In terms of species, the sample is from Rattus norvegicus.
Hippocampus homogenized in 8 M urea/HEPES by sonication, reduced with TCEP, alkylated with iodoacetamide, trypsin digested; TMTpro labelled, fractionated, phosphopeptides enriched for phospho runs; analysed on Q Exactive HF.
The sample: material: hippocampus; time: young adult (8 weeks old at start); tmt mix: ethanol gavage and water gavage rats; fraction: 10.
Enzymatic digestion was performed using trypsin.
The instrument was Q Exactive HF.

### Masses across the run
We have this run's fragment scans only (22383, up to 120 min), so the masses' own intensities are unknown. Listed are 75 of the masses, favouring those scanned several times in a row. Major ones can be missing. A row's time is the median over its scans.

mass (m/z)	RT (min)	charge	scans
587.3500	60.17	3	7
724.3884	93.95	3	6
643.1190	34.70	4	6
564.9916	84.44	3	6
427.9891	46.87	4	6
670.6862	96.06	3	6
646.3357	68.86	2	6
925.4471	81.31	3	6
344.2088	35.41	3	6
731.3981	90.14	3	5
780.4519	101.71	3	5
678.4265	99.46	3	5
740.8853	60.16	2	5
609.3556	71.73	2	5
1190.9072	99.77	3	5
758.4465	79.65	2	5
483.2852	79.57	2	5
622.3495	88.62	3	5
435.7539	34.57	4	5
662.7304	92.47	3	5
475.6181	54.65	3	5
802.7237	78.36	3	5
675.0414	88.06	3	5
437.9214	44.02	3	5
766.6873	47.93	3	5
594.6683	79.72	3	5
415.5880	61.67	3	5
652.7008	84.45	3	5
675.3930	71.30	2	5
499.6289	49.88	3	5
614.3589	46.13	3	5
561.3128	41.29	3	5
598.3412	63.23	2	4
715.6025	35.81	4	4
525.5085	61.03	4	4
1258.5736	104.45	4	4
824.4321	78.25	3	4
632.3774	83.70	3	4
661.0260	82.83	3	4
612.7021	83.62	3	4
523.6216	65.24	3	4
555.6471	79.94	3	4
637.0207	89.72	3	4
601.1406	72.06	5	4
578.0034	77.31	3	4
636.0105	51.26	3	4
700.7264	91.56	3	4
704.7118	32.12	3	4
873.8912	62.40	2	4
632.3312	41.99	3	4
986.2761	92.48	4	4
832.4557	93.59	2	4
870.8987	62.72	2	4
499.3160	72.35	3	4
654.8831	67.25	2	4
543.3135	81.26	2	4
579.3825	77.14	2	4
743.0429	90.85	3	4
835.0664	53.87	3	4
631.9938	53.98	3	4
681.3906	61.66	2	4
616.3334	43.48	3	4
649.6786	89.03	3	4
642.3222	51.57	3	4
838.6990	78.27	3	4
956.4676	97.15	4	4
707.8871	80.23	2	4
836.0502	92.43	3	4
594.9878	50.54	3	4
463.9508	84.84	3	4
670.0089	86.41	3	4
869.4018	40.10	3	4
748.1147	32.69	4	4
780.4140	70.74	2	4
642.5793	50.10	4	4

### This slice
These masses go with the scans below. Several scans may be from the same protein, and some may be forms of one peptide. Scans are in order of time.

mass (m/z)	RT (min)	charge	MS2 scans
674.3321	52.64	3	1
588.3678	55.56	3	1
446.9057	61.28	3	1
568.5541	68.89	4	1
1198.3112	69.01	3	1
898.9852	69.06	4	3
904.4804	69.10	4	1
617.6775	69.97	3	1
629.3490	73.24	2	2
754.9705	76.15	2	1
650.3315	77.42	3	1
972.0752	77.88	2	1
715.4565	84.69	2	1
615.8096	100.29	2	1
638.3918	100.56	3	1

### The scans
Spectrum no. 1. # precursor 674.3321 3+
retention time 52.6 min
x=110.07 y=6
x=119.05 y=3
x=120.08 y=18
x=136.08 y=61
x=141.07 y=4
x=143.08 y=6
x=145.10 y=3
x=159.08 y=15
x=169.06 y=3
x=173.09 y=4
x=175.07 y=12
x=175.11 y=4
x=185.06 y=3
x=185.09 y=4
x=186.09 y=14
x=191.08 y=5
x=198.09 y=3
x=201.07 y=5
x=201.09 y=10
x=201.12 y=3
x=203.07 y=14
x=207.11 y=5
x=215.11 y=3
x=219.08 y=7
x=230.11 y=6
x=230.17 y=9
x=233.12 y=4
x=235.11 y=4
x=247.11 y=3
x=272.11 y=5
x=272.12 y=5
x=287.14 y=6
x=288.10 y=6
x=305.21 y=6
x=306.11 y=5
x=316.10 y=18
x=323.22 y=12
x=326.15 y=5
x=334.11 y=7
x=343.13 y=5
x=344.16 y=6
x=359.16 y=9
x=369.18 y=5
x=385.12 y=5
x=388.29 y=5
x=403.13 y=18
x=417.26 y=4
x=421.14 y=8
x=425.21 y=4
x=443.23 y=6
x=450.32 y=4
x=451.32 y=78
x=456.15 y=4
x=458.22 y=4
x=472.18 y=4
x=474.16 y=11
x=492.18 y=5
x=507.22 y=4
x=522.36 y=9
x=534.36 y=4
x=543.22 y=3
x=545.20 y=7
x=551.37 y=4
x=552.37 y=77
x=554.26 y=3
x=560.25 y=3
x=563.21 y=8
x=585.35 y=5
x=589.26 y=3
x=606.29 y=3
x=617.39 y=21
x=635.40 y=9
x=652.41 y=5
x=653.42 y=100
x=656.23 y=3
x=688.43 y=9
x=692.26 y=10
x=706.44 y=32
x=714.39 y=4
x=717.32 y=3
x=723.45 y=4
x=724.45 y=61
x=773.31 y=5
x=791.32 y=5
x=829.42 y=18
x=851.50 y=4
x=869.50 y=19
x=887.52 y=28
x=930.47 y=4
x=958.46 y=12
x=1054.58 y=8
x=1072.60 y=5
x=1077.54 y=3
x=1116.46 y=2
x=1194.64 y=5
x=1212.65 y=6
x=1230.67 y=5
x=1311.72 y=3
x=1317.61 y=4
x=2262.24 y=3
Annotation:
- y1, 451.32
- y2, 552.37
- y3, 653.42
- y4, 724.45
- y5, 887.52
- y7, 1072.60
- y9, 1230.67
- b2, 203.07
- b3, 334.11
- b4, 421.14
- b5, 492.18
- b6, 563.21
- b7, 692.26
- b8, 791.32
- y2-H2O, 534.36
- y3-H2O, 635.40
- y4-H2O, 706.44
- y5-H2O, 869.50
- y7-H2O, 1054.58
- y9-H2O, 1212.65
- y10-H2O, 1311.72
- b2-H2O, 185.06
- b3-H2O, 316.10
- b4-H2O, 403.13
- b5-H2O, 474.16
- b6-H2O, 545.20
- b8-H2O, 773.31
- b12-H2O, 1116.46
- a2, 175.07
- a3, 306.11
- internal-SA-H2O, 141.07
- internal-AA, 143.08
- internal-AT-CO, 145.10
- internal-SA, 159.08
- internal-AT, 173.09
- internal-GQ, 186.09
- internal-SM-CO, 191.08
- internal-SM-H2O, 201.07
- internal-AE, 201.09
- internal-YA-CO, 207.11
- internal-SM, 219.08
- internal-SAA, 230.11
- internal-YA, 235.11
- internal-AAE, 272.12
- internal-TGQ, 287.14
- internal-GTGQ, 344.16
- internal-SAAE, 359.16
- Y immonium, 136.08
- cleaved tag, 305.21
Plausible peptides:
* DSMSAAEVGTGQYATTK(+304.21): secure
Protein: Erythrocyte membrane protein band 4.1-like 3 (Epb41l3, A6KF70)

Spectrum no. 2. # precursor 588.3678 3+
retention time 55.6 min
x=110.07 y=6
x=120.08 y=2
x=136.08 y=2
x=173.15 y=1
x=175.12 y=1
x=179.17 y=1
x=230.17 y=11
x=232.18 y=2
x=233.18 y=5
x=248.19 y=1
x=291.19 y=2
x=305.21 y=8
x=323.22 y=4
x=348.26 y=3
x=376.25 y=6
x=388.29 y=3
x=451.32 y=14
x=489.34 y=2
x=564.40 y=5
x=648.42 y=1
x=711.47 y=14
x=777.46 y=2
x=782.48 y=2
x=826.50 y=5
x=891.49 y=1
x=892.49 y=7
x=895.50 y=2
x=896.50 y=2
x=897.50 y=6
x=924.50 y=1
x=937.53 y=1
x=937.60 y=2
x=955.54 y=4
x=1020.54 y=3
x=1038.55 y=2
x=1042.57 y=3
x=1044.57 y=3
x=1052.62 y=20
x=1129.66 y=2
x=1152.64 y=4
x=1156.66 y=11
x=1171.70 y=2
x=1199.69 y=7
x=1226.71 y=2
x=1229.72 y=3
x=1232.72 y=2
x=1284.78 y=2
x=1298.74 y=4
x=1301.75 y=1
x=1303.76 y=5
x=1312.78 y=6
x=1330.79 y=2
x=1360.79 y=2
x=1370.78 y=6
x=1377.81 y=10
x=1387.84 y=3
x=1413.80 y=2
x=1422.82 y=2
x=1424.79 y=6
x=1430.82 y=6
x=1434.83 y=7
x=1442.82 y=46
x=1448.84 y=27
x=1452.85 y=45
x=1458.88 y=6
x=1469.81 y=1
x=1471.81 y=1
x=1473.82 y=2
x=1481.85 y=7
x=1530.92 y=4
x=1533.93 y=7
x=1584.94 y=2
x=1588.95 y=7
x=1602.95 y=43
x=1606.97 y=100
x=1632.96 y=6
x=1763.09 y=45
Annotation:
- y1, 451.32
- y2, 564.40
- y3, 711.47
- y4, 826.50
- y5, 955.54
- y6, 1387.84
- b1, 376.25
- b3, 937.60
- b4, 1052.62
- b5, 1199.69
- b6, 1312.78
- y5-H2O, 937.53
- a1, 348.26
- a5, 1171.70
- a6, 1284.78
- p, 1763.09
- F immonium, 120.08
- cleaved tag, 305.21
Plausible peptides:
* (+304.21)-AK(+304.21)EDFLK(+304.21): secure
Protein: cAMP-dependent protein kinase catalytic subunit alpha (Prkaca, P27791)

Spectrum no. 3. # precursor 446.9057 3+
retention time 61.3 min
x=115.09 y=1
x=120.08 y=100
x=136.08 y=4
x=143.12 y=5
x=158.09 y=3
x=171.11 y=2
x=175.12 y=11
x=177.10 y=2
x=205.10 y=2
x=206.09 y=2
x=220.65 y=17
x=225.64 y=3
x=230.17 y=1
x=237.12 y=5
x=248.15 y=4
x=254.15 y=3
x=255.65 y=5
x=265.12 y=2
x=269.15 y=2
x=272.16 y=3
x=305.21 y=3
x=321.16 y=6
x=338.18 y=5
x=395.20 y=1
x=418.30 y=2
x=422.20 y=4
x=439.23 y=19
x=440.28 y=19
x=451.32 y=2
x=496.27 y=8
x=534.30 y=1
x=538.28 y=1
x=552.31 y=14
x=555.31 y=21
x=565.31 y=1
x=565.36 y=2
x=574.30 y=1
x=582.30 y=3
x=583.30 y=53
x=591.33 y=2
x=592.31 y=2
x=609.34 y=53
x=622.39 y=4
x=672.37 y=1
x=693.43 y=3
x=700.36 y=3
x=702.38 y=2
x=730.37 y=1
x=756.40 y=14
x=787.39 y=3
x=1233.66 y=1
Annotation:
- y1, 175.12
- y2, 338.18
- y3, 439.23
- y4, 552.31
- y5, 609.34
- y6, 756.40
- b2, 583.30
- b3, 730.37
- b4, 787.39
- y1-NH3, 158.09
- y2-NH3, 321.16
- y3-NH3, 422.20
- y4-H2O, 534.30
- y5-H2O, 591.33
- y5-NH3, 592.31
- a2, 555.31
- a3, 702.38
- internal-GL-CO, 143.12
- internal-GL, 171.11
- internal-FG-CO, 177.10
- internal-FG, 205.10
- internal-TY-CO, 237.12
- internal-GLT-H2O, 254.15
- internal-TY, 265.12
- internal-GLT, 272.16
- F immonium, 120.08
- Y immonium, 136.08
- cleaved tag, 305.21
Plausible peptides:
* (+304.21)-DYFGLTYR: secure
Protein: Erythrocyte membrane protein band 4.1-like 3 (Epb41l3, A6KF70)

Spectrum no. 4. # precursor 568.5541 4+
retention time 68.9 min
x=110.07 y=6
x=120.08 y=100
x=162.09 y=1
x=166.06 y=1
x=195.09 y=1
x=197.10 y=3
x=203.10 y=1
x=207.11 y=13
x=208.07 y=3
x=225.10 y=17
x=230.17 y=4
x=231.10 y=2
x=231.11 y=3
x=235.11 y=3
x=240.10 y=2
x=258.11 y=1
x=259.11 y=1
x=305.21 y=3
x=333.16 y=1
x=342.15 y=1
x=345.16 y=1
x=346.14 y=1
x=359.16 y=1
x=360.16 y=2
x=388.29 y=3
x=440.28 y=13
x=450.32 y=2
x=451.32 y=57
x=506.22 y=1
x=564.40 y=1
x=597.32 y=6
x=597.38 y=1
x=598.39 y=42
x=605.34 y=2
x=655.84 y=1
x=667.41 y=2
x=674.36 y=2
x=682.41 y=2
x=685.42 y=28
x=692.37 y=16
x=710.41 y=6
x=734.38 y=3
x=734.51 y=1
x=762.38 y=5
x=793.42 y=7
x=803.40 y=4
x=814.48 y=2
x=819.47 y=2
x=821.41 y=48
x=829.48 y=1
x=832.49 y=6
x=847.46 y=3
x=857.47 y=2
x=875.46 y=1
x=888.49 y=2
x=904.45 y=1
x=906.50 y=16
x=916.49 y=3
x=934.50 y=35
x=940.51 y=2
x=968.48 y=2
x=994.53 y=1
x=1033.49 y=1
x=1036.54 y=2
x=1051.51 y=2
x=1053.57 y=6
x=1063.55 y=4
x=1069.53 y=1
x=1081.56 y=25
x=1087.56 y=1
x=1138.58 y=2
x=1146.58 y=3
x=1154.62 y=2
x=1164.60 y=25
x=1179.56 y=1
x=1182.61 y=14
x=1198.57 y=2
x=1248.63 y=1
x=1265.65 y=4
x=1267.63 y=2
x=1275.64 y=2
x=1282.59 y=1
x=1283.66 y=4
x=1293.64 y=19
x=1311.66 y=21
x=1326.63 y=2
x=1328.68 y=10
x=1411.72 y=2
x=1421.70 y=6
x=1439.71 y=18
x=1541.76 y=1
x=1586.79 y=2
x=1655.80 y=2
Annotation:
- y1, 451.32
- y2, 598.39
- y3, 685.42
- y4, 832.49
- b3, 692.37
- b4, 821.41
- b5, 934.50
- b6, 1081.56
- b7, 1182.61
- b8, 1311.66
- b9, 1439.71
- b10, 1586.79
- y3-H2O, 667.41
- y4-H2O, 814.48
- b3-H2O, 674.36
- b4-H2O, 803.40
- b5-H2O, 916.49
- b6-H2O, 1063.55
- b7-H2O, 1164.60
- b8-H2O, 1293.64
- b9-H2O, 1421.70
- b11-H2O, 1655.80
- a4, 793.42
- a5, 906.50
- a6, 1053.57
- a7, 1154.62
- a8, 1283.66
- a9, 1411.72
- internal-TE-CO, 203.10
- internal-FS-CO, 207.11
- internal-TE, 231.10
- internal-FS, 235.11
- internal-EQ-H2O, 240.10
- internal-EQ, 258.11
- internal-TEQ, 359.16
- internal-FTEQ, 506.22
- H immonium, 110.07
- F immonium, 120.08
- cleaved tag, 305.21
Plausible peptides:
* (+304.21)-SHYEIFTEQFSFK(+304.21): secure
Protein: Ketimine reductase mu-crystallin (Crym, Q9QYU4)

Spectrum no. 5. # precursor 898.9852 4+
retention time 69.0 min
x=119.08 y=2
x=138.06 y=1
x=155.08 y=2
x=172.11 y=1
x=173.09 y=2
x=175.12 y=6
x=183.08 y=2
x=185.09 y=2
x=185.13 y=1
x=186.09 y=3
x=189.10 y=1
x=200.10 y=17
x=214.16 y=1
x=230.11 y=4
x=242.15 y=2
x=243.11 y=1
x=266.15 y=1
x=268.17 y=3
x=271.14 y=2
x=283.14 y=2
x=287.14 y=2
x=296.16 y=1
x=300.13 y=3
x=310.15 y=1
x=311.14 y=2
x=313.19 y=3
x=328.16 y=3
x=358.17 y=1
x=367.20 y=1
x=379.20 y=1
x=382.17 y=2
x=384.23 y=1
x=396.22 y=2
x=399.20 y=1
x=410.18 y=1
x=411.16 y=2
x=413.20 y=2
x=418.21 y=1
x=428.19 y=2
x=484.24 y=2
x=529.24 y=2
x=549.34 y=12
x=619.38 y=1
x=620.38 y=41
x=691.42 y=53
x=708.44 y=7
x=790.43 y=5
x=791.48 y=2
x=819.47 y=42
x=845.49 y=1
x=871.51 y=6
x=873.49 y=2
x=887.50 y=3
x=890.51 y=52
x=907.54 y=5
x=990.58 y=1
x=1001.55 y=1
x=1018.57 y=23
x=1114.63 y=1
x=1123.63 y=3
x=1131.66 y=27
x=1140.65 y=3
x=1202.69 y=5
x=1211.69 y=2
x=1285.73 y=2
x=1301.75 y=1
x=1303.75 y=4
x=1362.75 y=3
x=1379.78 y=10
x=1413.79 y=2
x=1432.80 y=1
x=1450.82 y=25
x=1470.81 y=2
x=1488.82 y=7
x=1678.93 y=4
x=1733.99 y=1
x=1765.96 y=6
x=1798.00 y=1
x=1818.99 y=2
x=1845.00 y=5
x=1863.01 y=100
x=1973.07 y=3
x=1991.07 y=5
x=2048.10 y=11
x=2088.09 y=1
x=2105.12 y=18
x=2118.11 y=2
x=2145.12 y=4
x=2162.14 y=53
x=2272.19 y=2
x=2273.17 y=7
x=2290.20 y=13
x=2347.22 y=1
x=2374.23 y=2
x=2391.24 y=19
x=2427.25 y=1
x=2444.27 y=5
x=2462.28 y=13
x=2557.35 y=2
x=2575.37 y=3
Annotation:
- y1, 175.12
- y8, 887.50
- y10, 1140.65
- y11, 1211.69
- y13, 1379.78
- y14, 1450.82
- y16, 1678.93
- y17, 1765.96
- y18, 1863.01
- y19, 1991.07
- y20, 2048.10
- y21, 2105.12
- y22, 2162.14
- y23, 2290.20
- y24, 2391.24
- y25, 2462.28
- y26, 2575.37
- b2, 549.34
- b3, 620.38
- b4, 691.42
- b5, 819.47
- b6, 890.51
- b7, 1018.57
- b8, 1131.66
- b9, 1202.69
- b10, 1303.75
- b12, 1488.82
- y10-NH3, 1123.63
- y13-NH3, 1362.75
- y14-H2O, 1432.80
- y18-H2O, 1845.00
- y19-H2O, 1973.07
- y21-NH3, 2088.09
- y22-NH3, 2145.12
- y23-H2O, 2272.19
- y23-NH3, 2273.17
- y24-NH3, 2374.23
- y25-H2O, 2444.27
- y26-H2O, 2557.35
- b6-NH3, 873.49
- b7-NH3, 1001.55
- b8-NH3, 1114.63
- b10-H2O, 1285.73
- b11-H2O, 1413.79
- b12-H2O, 1470.81
- a5, 791.48
- a7, 990.58
- internal-AT-H2O, 155.08
- internal-AQ-CO, 172.11
- internal-AT, 173.09
- internal-PS, 185.09
- internal-LA, 185.13
- internal-QG, 186.09
- internal-AQ, 200.10
- internal-QL-CO, 214.16
- internal-TQ, 230.11
- internal-QL, 242.15
- internal-QGG, 243.11
- internal-AAQ, 271.14
- internal-GQP, 283.14
- internal-TQG, 287.14
- internal-QGGG, 300.13
- internal-AQL, 313.19
- internal-QAQ, 328.16
- internal-ATQG, 358.17
- internal-LAAQ, 384.23
- internal-AQAQ, 399.20
- internal-PSVE, 413.20
- internal-PSVEA, 484.24
Plausible peptides:
* (+304.21)-MLAAQAQLATQGGGQPSVEAPAAPRPTATQLTR: secure
Protein: Mitochondrial glutamate carrier 1 (Slc25a22, A0A0G2K5L2)

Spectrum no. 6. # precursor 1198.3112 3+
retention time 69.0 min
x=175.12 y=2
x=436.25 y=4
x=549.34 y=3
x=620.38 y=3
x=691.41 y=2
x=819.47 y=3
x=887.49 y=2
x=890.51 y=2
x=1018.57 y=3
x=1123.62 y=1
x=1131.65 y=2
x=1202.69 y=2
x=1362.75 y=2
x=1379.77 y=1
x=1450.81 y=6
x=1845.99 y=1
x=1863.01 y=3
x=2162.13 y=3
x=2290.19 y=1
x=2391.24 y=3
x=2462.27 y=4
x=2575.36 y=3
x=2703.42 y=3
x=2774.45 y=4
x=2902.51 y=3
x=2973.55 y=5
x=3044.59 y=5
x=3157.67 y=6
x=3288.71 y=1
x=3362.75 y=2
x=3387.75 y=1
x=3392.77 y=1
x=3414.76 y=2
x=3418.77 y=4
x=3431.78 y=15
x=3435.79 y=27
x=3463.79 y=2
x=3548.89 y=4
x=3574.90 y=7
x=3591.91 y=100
Same neutral mass as scan 5, at another charge and at about the same time. Shared peaks include that scan's y13, y14, y18, y22, y23, y24, y25 and y26.
Annotation:
- y1, 175.12
- y8, 887.49
- y13, 1379.77
- y14, 1450.81
- y18, 1863.01
- y22, 2162.13
- y23, 2290.19
- y24, 2391.24
- y25, 2462.27
- y26, 2575.36
- y27, 2703.42
- y28, 2774.45
- y29, 2902.51
- y30, 2973.55
- y31, 3044.59
- y32, 3157.67
- b1, 436.25
- b2, 549.34
- b3, 620.38
- b4, 691.41
- b5, 819.47
- b6, 890.51
- b7, 1018.57
- b8, 1131.65
- b9, 1202.69
- y10-NH3, 1123.62
- y13-NH3, 1362.75
- y18-NH3, 1845.99
Plausible peptides:
* (+304.21)-MLAAQAQLATQGGGQPSVEAPAAPRPTATQLTR: secure
Protein: Mitochondrial glutamate carrier 1 (Slc25a22, A0A0G2K5L2)

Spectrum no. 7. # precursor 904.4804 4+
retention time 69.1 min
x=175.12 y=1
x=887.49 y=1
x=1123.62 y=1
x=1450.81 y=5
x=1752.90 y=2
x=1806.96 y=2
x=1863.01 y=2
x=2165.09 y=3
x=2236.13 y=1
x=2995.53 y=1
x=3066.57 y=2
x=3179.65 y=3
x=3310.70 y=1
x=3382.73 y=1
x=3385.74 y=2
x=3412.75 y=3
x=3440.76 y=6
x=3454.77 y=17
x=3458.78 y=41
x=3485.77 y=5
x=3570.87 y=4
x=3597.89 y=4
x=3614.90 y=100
Annotation: no assignments
Plausible peptides: none found

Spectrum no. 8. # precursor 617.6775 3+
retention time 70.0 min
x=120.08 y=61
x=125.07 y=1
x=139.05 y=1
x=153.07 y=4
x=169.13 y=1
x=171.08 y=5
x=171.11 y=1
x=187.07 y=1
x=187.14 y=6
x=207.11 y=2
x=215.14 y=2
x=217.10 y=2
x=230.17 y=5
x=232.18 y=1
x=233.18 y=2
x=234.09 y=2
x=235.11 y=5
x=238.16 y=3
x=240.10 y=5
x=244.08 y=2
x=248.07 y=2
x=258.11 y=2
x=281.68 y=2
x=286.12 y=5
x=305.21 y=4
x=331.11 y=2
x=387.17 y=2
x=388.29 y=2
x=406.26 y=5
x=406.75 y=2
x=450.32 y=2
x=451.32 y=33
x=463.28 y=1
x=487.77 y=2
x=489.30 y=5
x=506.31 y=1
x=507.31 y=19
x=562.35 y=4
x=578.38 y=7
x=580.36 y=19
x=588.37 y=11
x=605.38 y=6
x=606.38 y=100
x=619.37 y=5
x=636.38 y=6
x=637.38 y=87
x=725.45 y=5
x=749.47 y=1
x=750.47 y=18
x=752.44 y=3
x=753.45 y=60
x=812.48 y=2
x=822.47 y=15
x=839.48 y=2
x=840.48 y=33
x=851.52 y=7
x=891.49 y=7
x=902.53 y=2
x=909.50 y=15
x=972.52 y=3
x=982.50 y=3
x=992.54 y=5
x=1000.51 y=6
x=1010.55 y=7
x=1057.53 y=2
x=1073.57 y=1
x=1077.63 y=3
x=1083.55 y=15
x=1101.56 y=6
Annotation:
- y1, 451.32
- y2, 580.36
- y3, 637.38
- y4, 750.47
- y5, 851.52
- b1, 406.26
- b2, 507.31
- b3, 606.38
- b4, 753.45
- b5, 840.48
- b6, 1000.51
- b7, 1101.56
- y2-H2O, 562.35
- y2-H2O++, 281.68
- y3-H2O, 619.37
- b2-H2O, 489.30
- b3-H2O, 588.37
- b5-H2O, 822.47
- b6-H2O, 982.50
- b7-H2O, 1083.55
- a3, 578.38
- a4, 725.45
- a5, 812.48
- a6, 972.52
- a7, 1073.57
- internal-LG, 171.11
- internal-GE, 187.07
- internal-TL-CO, 187.14
- internal-FS-CO, 207.11
- internal-TL, 215.14
- internal-FS-H2O, 217.10
- internal-FS, 235.11
- internal-SC(+57.02), 248.07
- F immonium, 120.08
- cleaved tag, 305.21
Plausible peptides:
* (+304.21)-TTVFSC(+57.02)TLGEK(+304.21): secure
Protein: Fatty acid-binding protein 5 (Fabp5, P55053)

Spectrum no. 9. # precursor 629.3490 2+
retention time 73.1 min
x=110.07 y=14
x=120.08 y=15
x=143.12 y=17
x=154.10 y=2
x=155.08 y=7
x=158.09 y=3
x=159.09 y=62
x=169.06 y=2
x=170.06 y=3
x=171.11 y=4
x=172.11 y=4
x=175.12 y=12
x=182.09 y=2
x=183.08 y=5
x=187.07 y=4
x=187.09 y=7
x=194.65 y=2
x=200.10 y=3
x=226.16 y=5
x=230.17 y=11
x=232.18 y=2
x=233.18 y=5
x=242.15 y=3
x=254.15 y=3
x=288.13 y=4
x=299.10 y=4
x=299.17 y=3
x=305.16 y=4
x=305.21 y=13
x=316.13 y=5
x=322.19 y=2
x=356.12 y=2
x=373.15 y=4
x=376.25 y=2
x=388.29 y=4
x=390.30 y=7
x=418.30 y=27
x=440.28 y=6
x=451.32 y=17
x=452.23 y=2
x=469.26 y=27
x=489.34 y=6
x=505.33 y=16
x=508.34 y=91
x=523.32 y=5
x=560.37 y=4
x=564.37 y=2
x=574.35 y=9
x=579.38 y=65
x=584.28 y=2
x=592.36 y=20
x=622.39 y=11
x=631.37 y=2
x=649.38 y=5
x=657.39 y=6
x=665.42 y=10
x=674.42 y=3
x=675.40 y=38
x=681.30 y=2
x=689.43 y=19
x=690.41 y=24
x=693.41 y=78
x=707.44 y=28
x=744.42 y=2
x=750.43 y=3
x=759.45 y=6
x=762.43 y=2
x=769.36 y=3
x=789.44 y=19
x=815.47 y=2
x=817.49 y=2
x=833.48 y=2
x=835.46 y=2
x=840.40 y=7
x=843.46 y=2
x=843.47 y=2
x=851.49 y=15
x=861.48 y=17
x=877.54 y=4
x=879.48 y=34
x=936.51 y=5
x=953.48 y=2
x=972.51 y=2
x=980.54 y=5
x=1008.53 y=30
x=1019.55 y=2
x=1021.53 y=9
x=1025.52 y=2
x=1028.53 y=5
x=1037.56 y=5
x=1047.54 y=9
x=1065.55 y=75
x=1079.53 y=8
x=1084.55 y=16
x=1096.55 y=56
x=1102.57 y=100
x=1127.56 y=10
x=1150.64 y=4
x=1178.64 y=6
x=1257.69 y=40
Annotation:
- y1, 175.12
- y2, 322.19
- y3, 469.26
- y4, 584.28
- y6, 769.36
- y7, 840.40
- b1, 418.30
- b2, 489.34
- b3, 560.37
- b4, 674.42
- b5, 789.44
- b6, 936.51
- y1-NH3, 158.09
- y2-NH3, 305.16
- y3-NH3, 452.23
- y5-NH3, 681.30
- b4-NH3, 657.39
- a1, 390.30
- p, 1257.69
- F immonium, 120.08
- cleaved tag, 305.21
Plausible peptides:
* (+304.21)-LAANDFFR: secure
Protein: Mitochondrial glutamate carrier 1 (Slc25a22, A0A0G2K5L2)

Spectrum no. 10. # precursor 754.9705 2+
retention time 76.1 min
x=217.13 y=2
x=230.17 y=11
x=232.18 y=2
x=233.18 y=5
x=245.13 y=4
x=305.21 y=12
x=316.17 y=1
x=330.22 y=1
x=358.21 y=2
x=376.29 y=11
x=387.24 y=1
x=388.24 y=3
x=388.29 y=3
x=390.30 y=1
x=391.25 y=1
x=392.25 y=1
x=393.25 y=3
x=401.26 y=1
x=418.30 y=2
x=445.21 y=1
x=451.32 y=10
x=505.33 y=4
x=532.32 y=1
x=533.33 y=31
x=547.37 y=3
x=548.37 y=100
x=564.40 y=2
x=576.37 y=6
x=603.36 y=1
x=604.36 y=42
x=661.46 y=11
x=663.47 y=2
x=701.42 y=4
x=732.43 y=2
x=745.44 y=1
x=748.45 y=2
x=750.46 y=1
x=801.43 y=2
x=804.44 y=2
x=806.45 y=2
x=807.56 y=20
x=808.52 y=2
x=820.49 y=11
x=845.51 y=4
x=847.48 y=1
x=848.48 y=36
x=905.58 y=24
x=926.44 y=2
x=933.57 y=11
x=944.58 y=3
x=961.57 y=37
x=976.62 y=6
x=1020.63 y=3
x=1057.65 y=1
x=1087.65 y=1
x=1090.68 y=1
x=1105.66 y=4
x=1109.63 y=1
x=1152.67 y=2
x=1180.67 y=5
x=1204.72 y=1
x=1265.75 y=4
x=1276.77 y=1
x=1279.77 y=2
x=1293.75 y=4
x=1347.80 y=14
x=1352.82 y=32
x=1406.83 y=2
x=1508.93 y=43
Annotation:
- y1, 451.32
- y2, 548.37
- y3, 661.46
- y4, 808.52
- y5, 905.58
- y6, 976.62
- y7, 1105.66
- b2, 533.33
- b3, 604.36
- b4, 701.42
- b5, 848.48
- b6, 961.57
- y7-H2O, 1087.65
- a1, 376.29
- a2, 505.33
- a3, 576.37
- a5, 820.49
- a6, 933.57
- p, 1508.93
- internal-PF-CO, 217.13
- internal-PF, 245.13
- internal-APF, 316.17
- internal-PFI, 358.21
- internal-EAPF, 445.21
- cleaved tag, 305.21
Plausible peptides:
* (+304.21)-VEAPFIPK(+304.21): secure
Protein: cAMP-dependent protein kinase catalytic subunit alpha (Prkaca, P27791) (or a close relative)

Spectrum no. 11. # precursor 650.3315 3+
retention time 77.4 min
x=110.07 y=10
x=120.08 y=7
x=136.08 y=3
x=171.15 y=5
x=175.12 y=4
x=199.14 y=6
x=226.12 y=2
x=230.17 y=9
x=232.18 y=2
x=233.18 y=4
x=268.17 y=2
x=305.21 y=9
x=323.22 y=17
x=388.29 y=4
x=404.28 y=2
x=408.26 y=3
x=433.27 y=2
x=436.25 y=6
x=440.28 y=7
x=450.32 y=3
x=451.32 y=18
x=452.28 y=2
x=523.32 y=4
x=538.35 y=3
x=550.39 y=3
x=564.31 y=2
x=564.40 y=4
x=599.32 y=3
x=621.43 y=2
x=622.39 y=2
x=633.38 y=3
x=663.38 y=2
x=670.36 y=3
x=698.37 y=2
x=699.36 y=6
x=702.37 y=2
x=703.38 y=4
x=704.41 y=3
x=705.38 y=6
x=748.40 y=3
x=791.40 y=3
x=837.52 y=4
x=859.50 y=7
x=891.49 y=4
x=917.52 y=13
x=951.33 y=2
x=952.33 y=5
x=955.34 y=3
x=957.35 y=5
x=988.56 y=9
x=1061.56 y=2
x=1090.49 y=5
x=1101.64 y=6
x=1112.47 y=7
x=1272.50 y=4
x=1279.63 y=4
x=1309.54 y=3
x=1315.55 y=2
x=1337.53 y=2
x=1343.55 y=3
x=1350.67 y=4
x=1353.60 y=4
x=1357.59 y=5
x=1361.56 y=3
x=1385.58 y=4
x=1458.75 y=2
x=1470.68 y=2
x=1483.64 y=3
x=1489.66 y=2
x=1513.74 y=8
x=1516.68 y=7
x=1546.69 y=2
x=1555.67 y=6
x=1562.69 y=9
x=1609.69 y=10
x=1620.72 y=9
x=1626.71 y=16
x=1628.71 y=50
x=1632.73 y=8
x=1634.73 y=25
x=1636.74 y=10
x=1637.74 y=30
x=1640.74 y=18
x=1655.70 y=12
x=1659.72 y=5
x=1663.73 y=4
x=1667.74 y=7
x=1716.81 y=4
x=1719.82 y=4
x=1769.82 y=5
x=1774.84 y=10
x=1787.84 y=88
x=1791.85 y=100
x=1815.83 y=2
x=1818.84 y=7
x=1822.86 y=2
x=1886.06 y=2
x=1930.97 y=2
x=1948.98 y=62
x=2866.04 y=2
Annotation:
- y1, 451.32
- y2, 564.40
- y4, 837.52
- y6, 1061.56
- y8, 1279.63
- y9, 1350.67
- y10, 1513.74
- b1, 436.25
- b2, 599.32
- b3, 670.36
- b7, 1112.47
- b8, 1272.50
- b9, 1385.58
- a1, 408.26
- a9, 1357.59
- p, 1948.98
- Y immonium, 136.08
- cleaved tag, 305.21
Plausible peptides:
* (+304.21)-MYASMSDC(+57.02)LIK(+304.21), carrying a sodium ion in place of a proton (+21.982 Da) at an undetermined site: uncertain
Protein: Mitochondrial glutamate carrier 1 (Slc25a22, A0A0G2K5L2), if the peptide is right

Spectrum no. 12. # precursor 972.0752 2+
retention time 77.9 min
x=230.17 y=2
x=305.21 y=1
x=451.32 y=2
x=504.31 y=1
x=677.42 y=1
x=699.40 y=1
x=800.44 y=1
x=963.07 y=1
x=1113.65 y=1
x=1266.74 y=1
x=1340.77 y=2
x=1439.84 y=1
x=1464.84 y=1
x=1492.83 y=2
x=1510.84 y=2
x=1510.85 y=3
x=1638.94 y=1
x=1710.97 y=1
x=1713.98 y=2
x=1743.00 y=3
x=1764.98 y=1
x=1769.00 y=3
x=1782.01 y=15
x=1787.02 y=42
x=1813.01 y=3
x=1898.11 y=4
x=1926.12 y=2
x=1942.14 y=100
Annotation: no assignments
Plausible peptides: not identified

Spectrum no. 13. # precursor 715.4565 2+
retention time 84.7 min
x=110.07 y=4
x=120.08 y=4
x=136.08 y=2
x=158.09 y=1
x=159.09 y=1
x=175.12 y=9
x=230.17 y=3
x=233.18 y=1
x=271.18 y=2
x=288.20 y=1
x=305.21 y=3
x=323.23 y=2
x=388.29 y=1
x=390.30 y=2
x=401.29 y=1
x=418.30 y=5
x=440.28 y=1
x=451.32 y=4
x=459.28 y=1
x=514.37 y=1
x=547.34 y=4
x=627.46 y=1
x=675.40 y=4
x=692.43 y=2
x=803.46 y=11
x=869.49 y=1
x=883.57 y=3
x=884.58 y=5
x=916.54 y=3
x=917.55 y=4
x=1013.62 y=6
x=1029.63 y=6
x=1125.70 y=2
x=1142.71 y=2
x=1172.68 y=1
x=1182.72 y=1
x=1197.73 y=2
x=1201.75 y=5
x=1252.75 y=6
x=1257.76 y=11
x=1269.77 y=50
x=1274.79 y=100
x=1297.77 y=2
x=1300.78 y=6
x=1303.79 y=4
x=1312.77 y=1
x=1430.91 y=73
Annotation:
- y1, 175.12
- y2, 288.20
- y3, 401.29
- y4, 514.37
- y5, 627.46
- y7, 883.57
- b1, 418.30
- b2, 547.34
- b3, 675.40
- b4, 803.46
- b5, 916.54
- b6, 1029.63
- b7, 1142.71
- y1-NH3, 158.09
- y2-NH3, 271.18
- a1, 390.30
- cleaved tag, 305.21
Plausible peptides:
* (+304.21)-LEQQLLILR: secure
Protein: Histone deacetylase (Hdac5, A0A8I6G4R8)

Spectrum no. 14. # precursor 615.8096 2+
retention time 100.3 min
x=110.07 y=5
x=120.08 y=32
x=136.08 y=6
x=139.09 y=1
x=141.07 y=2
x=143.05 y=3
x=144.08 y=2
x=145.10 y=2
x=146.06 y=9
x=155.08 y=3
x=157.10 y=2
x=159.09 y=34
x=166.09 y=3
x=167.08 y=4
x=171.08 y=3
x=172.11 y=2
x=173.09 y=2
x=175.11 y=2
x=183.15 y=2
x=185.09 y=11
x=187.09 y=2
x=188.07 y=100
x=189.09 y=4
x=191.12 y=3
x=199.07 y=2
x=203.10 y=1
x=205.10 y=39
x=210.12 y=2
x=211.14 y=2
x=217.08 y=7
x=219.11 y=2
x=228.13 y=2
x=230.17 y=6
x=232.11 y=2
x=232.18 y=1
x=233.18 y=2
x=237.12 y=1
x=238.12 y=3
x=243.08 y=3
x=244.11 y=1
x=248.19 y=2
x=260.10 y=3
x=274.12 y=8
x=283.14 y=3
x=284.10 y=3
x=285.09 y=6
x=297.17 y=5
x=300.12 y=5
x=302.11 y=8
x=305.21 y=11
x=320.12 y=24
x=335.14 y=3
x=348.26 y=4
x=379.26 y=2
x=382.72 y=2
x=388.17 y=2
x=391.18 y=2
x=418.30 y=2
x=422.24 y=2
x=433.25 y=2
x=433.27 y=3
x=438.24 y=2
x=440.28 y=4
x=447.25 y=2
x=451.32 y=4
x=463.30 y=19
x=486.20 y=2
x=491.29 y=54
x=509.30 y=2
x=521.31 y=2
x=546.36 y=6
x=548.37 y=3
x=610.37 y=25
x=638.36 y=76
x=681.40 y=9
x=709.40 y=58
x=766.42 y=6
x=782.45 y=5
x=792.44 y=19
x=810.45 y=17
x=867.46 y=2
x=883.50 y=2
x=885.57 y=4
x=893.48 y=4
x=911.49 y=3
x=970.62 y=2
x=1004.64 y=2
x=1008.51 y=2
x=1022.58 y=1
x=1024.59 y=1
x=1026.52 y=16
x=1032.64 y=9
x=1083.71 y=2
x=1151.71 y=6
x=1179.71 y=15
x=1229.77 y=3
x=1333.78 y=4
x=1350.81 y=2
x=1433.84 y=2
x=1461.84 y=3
Annotation:
- y1, 205.10
- y2, 320.12
- b1, 491.29
- b2, 638.36
- b3, 709.40
- b4, 810.45
- b5, 911.49
- b6, 1026.52
- y1-H2O, 187.09
- y2-H2O, 302.11
- b4-H2O, 792.44
- b5-H2O, 893.48
- b6-H2O, 1008.51
- a1, 463.30
- a2, 610.37
- a3, 681.40
- a4, 782.45
- a5, 883.50
- internal-AT-CO, 145.10
- internal-AT-H2O, 155.08
- internal-AT, 173.09
- internal-TT-CO, 175.11
- internal-TT-H2O, 185.09
- internal-TD-CO, 189.09
- internal-FA-CO, 191.12
- internal-TD-H2O, 199.07
- internal-TT, 203.10
- internal-TD, 217.08
- internal-FA, 219.11
- F immonium, 120.08
- W immonium, 159.09
- cleaved tag, 305.21
Plausible peptides:
* (+304.21)-WFATTDW: secure
Protein: cAMP-dependent protein kinase catalytic subunit alpha (Prkaca, P27791) (or a close relative)

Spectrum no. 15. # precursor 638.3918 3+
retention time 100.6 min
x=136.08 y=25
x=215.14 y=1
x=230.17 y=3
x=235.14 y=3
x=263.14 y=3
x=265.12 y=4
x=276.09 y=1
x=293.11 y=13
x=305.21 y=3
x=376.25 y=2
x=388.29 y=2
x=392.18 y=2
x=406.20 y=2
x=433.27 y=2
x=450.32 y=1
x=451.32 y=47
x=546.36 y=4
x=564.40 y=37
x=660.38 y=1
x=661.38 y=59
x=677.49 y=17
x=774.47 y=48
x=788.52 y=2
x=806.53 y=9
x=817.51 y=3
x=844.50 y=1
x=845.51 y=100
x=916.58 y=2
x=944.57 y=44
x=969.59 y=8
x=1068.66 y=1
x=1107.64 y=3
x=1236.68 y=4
Annotation:
- y1, 451.32
- y2, 564.40
- y3, 677.49
- y4, 806.53
- y5, 969.59
- y6, 1068.66
- b1, 376.25
- b2, 433.27
- b3, 546.36
- b4, 661.38
- b5, 774.47
- b6, 845.51
- b7, 944.57
- b8, 1107.64
- b9, 1236.68
- y4-H2O, 788.52
- a6, 817.51
- a7, 916.58
- internal-VY-CO, 235.14
- internal-VY, 263.14
- internal-YE-CO, 265.12
- internal-YE, 293.11
- internal-VYE, 392.18
- internal-YEL, 406.20
- Y immonium, 136.08
- cleaved tag, 305.21
Plausible peptides:
* (+304.21)-AGIDLAVYELLK(+304.21): secure
Protein: Mitochondrial adenyl nucleotide antiporter SLC25A24 (Slc25a24, B1WC67)

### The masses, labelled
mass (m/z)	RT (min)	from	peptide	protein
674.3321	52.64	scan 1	DSMSAAEVGTGQYATTK(+304.21)	Epb41l3
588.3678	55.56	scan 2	(+304.21)-AK(+304.21)EDFLK(+304.21)	Prkaca
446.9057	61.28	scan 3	(+304.21)-DYFGLTYR	Epb41l3
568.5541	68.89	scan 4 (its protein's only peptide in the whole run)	(+304.21)-SHYEIFTEQFSFK(+304.21)	Crym (rests on one peptide)
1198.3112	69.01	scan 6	(+304.21)-MLAAQAQLATQGGGQPSVEAPAAPRPTATQLTR	Slc25a22
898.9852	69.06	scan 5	(+304.21)-MLAAQAQLATQGGGQPSVEAPAAPRPTATQLTR	Slc25a22
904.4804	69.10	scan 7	unlabelled	-
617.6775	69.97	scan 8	(+304.21)-TTVFSC(+57.02)TLGEK(+304.21)	Fabp5
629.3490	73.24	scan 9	(+304.21)-LAANDFFR	Slc25a22
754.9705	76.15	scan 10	(+304.21)-VEAPFIPK(+304.21)	Prkaca (or a close relative)
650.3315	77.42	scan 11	(+304.21)-MYASMSDC(+57.02)LIK(+304.21) plus a sodium ion in place of a proton (+21.982 Da), site not determined (only a guess)	Slc25a22, if the peptide is right
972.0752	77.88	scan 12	unlabelled	-
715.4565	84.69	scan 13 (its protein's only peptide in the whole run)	(+304.21)-LEQQLLILR	Hdac5 (rests on one peptide)
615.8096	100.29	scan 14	(+304.21)-WFATTDW	Prkaca (or a close relative)
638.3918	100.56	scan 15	(+304.21)-AGIDLAVYELLK(+304.21)	Slc25a24

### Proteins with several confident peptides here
- Scans 1 and 3: 2 peptides of Erythrocyte membrane protein band 4.1-like 3 (Epb41l3, A6KF70). These scans cover residues 152-159 and 462-478 of its 1105 residues.
- Scans 2, 10 and 14: 3 peptides of cAMP-dependent protein kinase catalytic subunit alpha (Prkaca, P27791). These scans cover residues 23-29, 297-303 and 311-318 of its 351 residues. 2 of the peptides could also come from a close relative.
- Scans 5, 6 and 9: 2 peptides of Mitochondrial glutamate carrier 1 (Slc25a22, A0A0G2K5L2). These scans cover residues 84-91 and 143-175 of its 323 residues. Scan 11 may belong here too.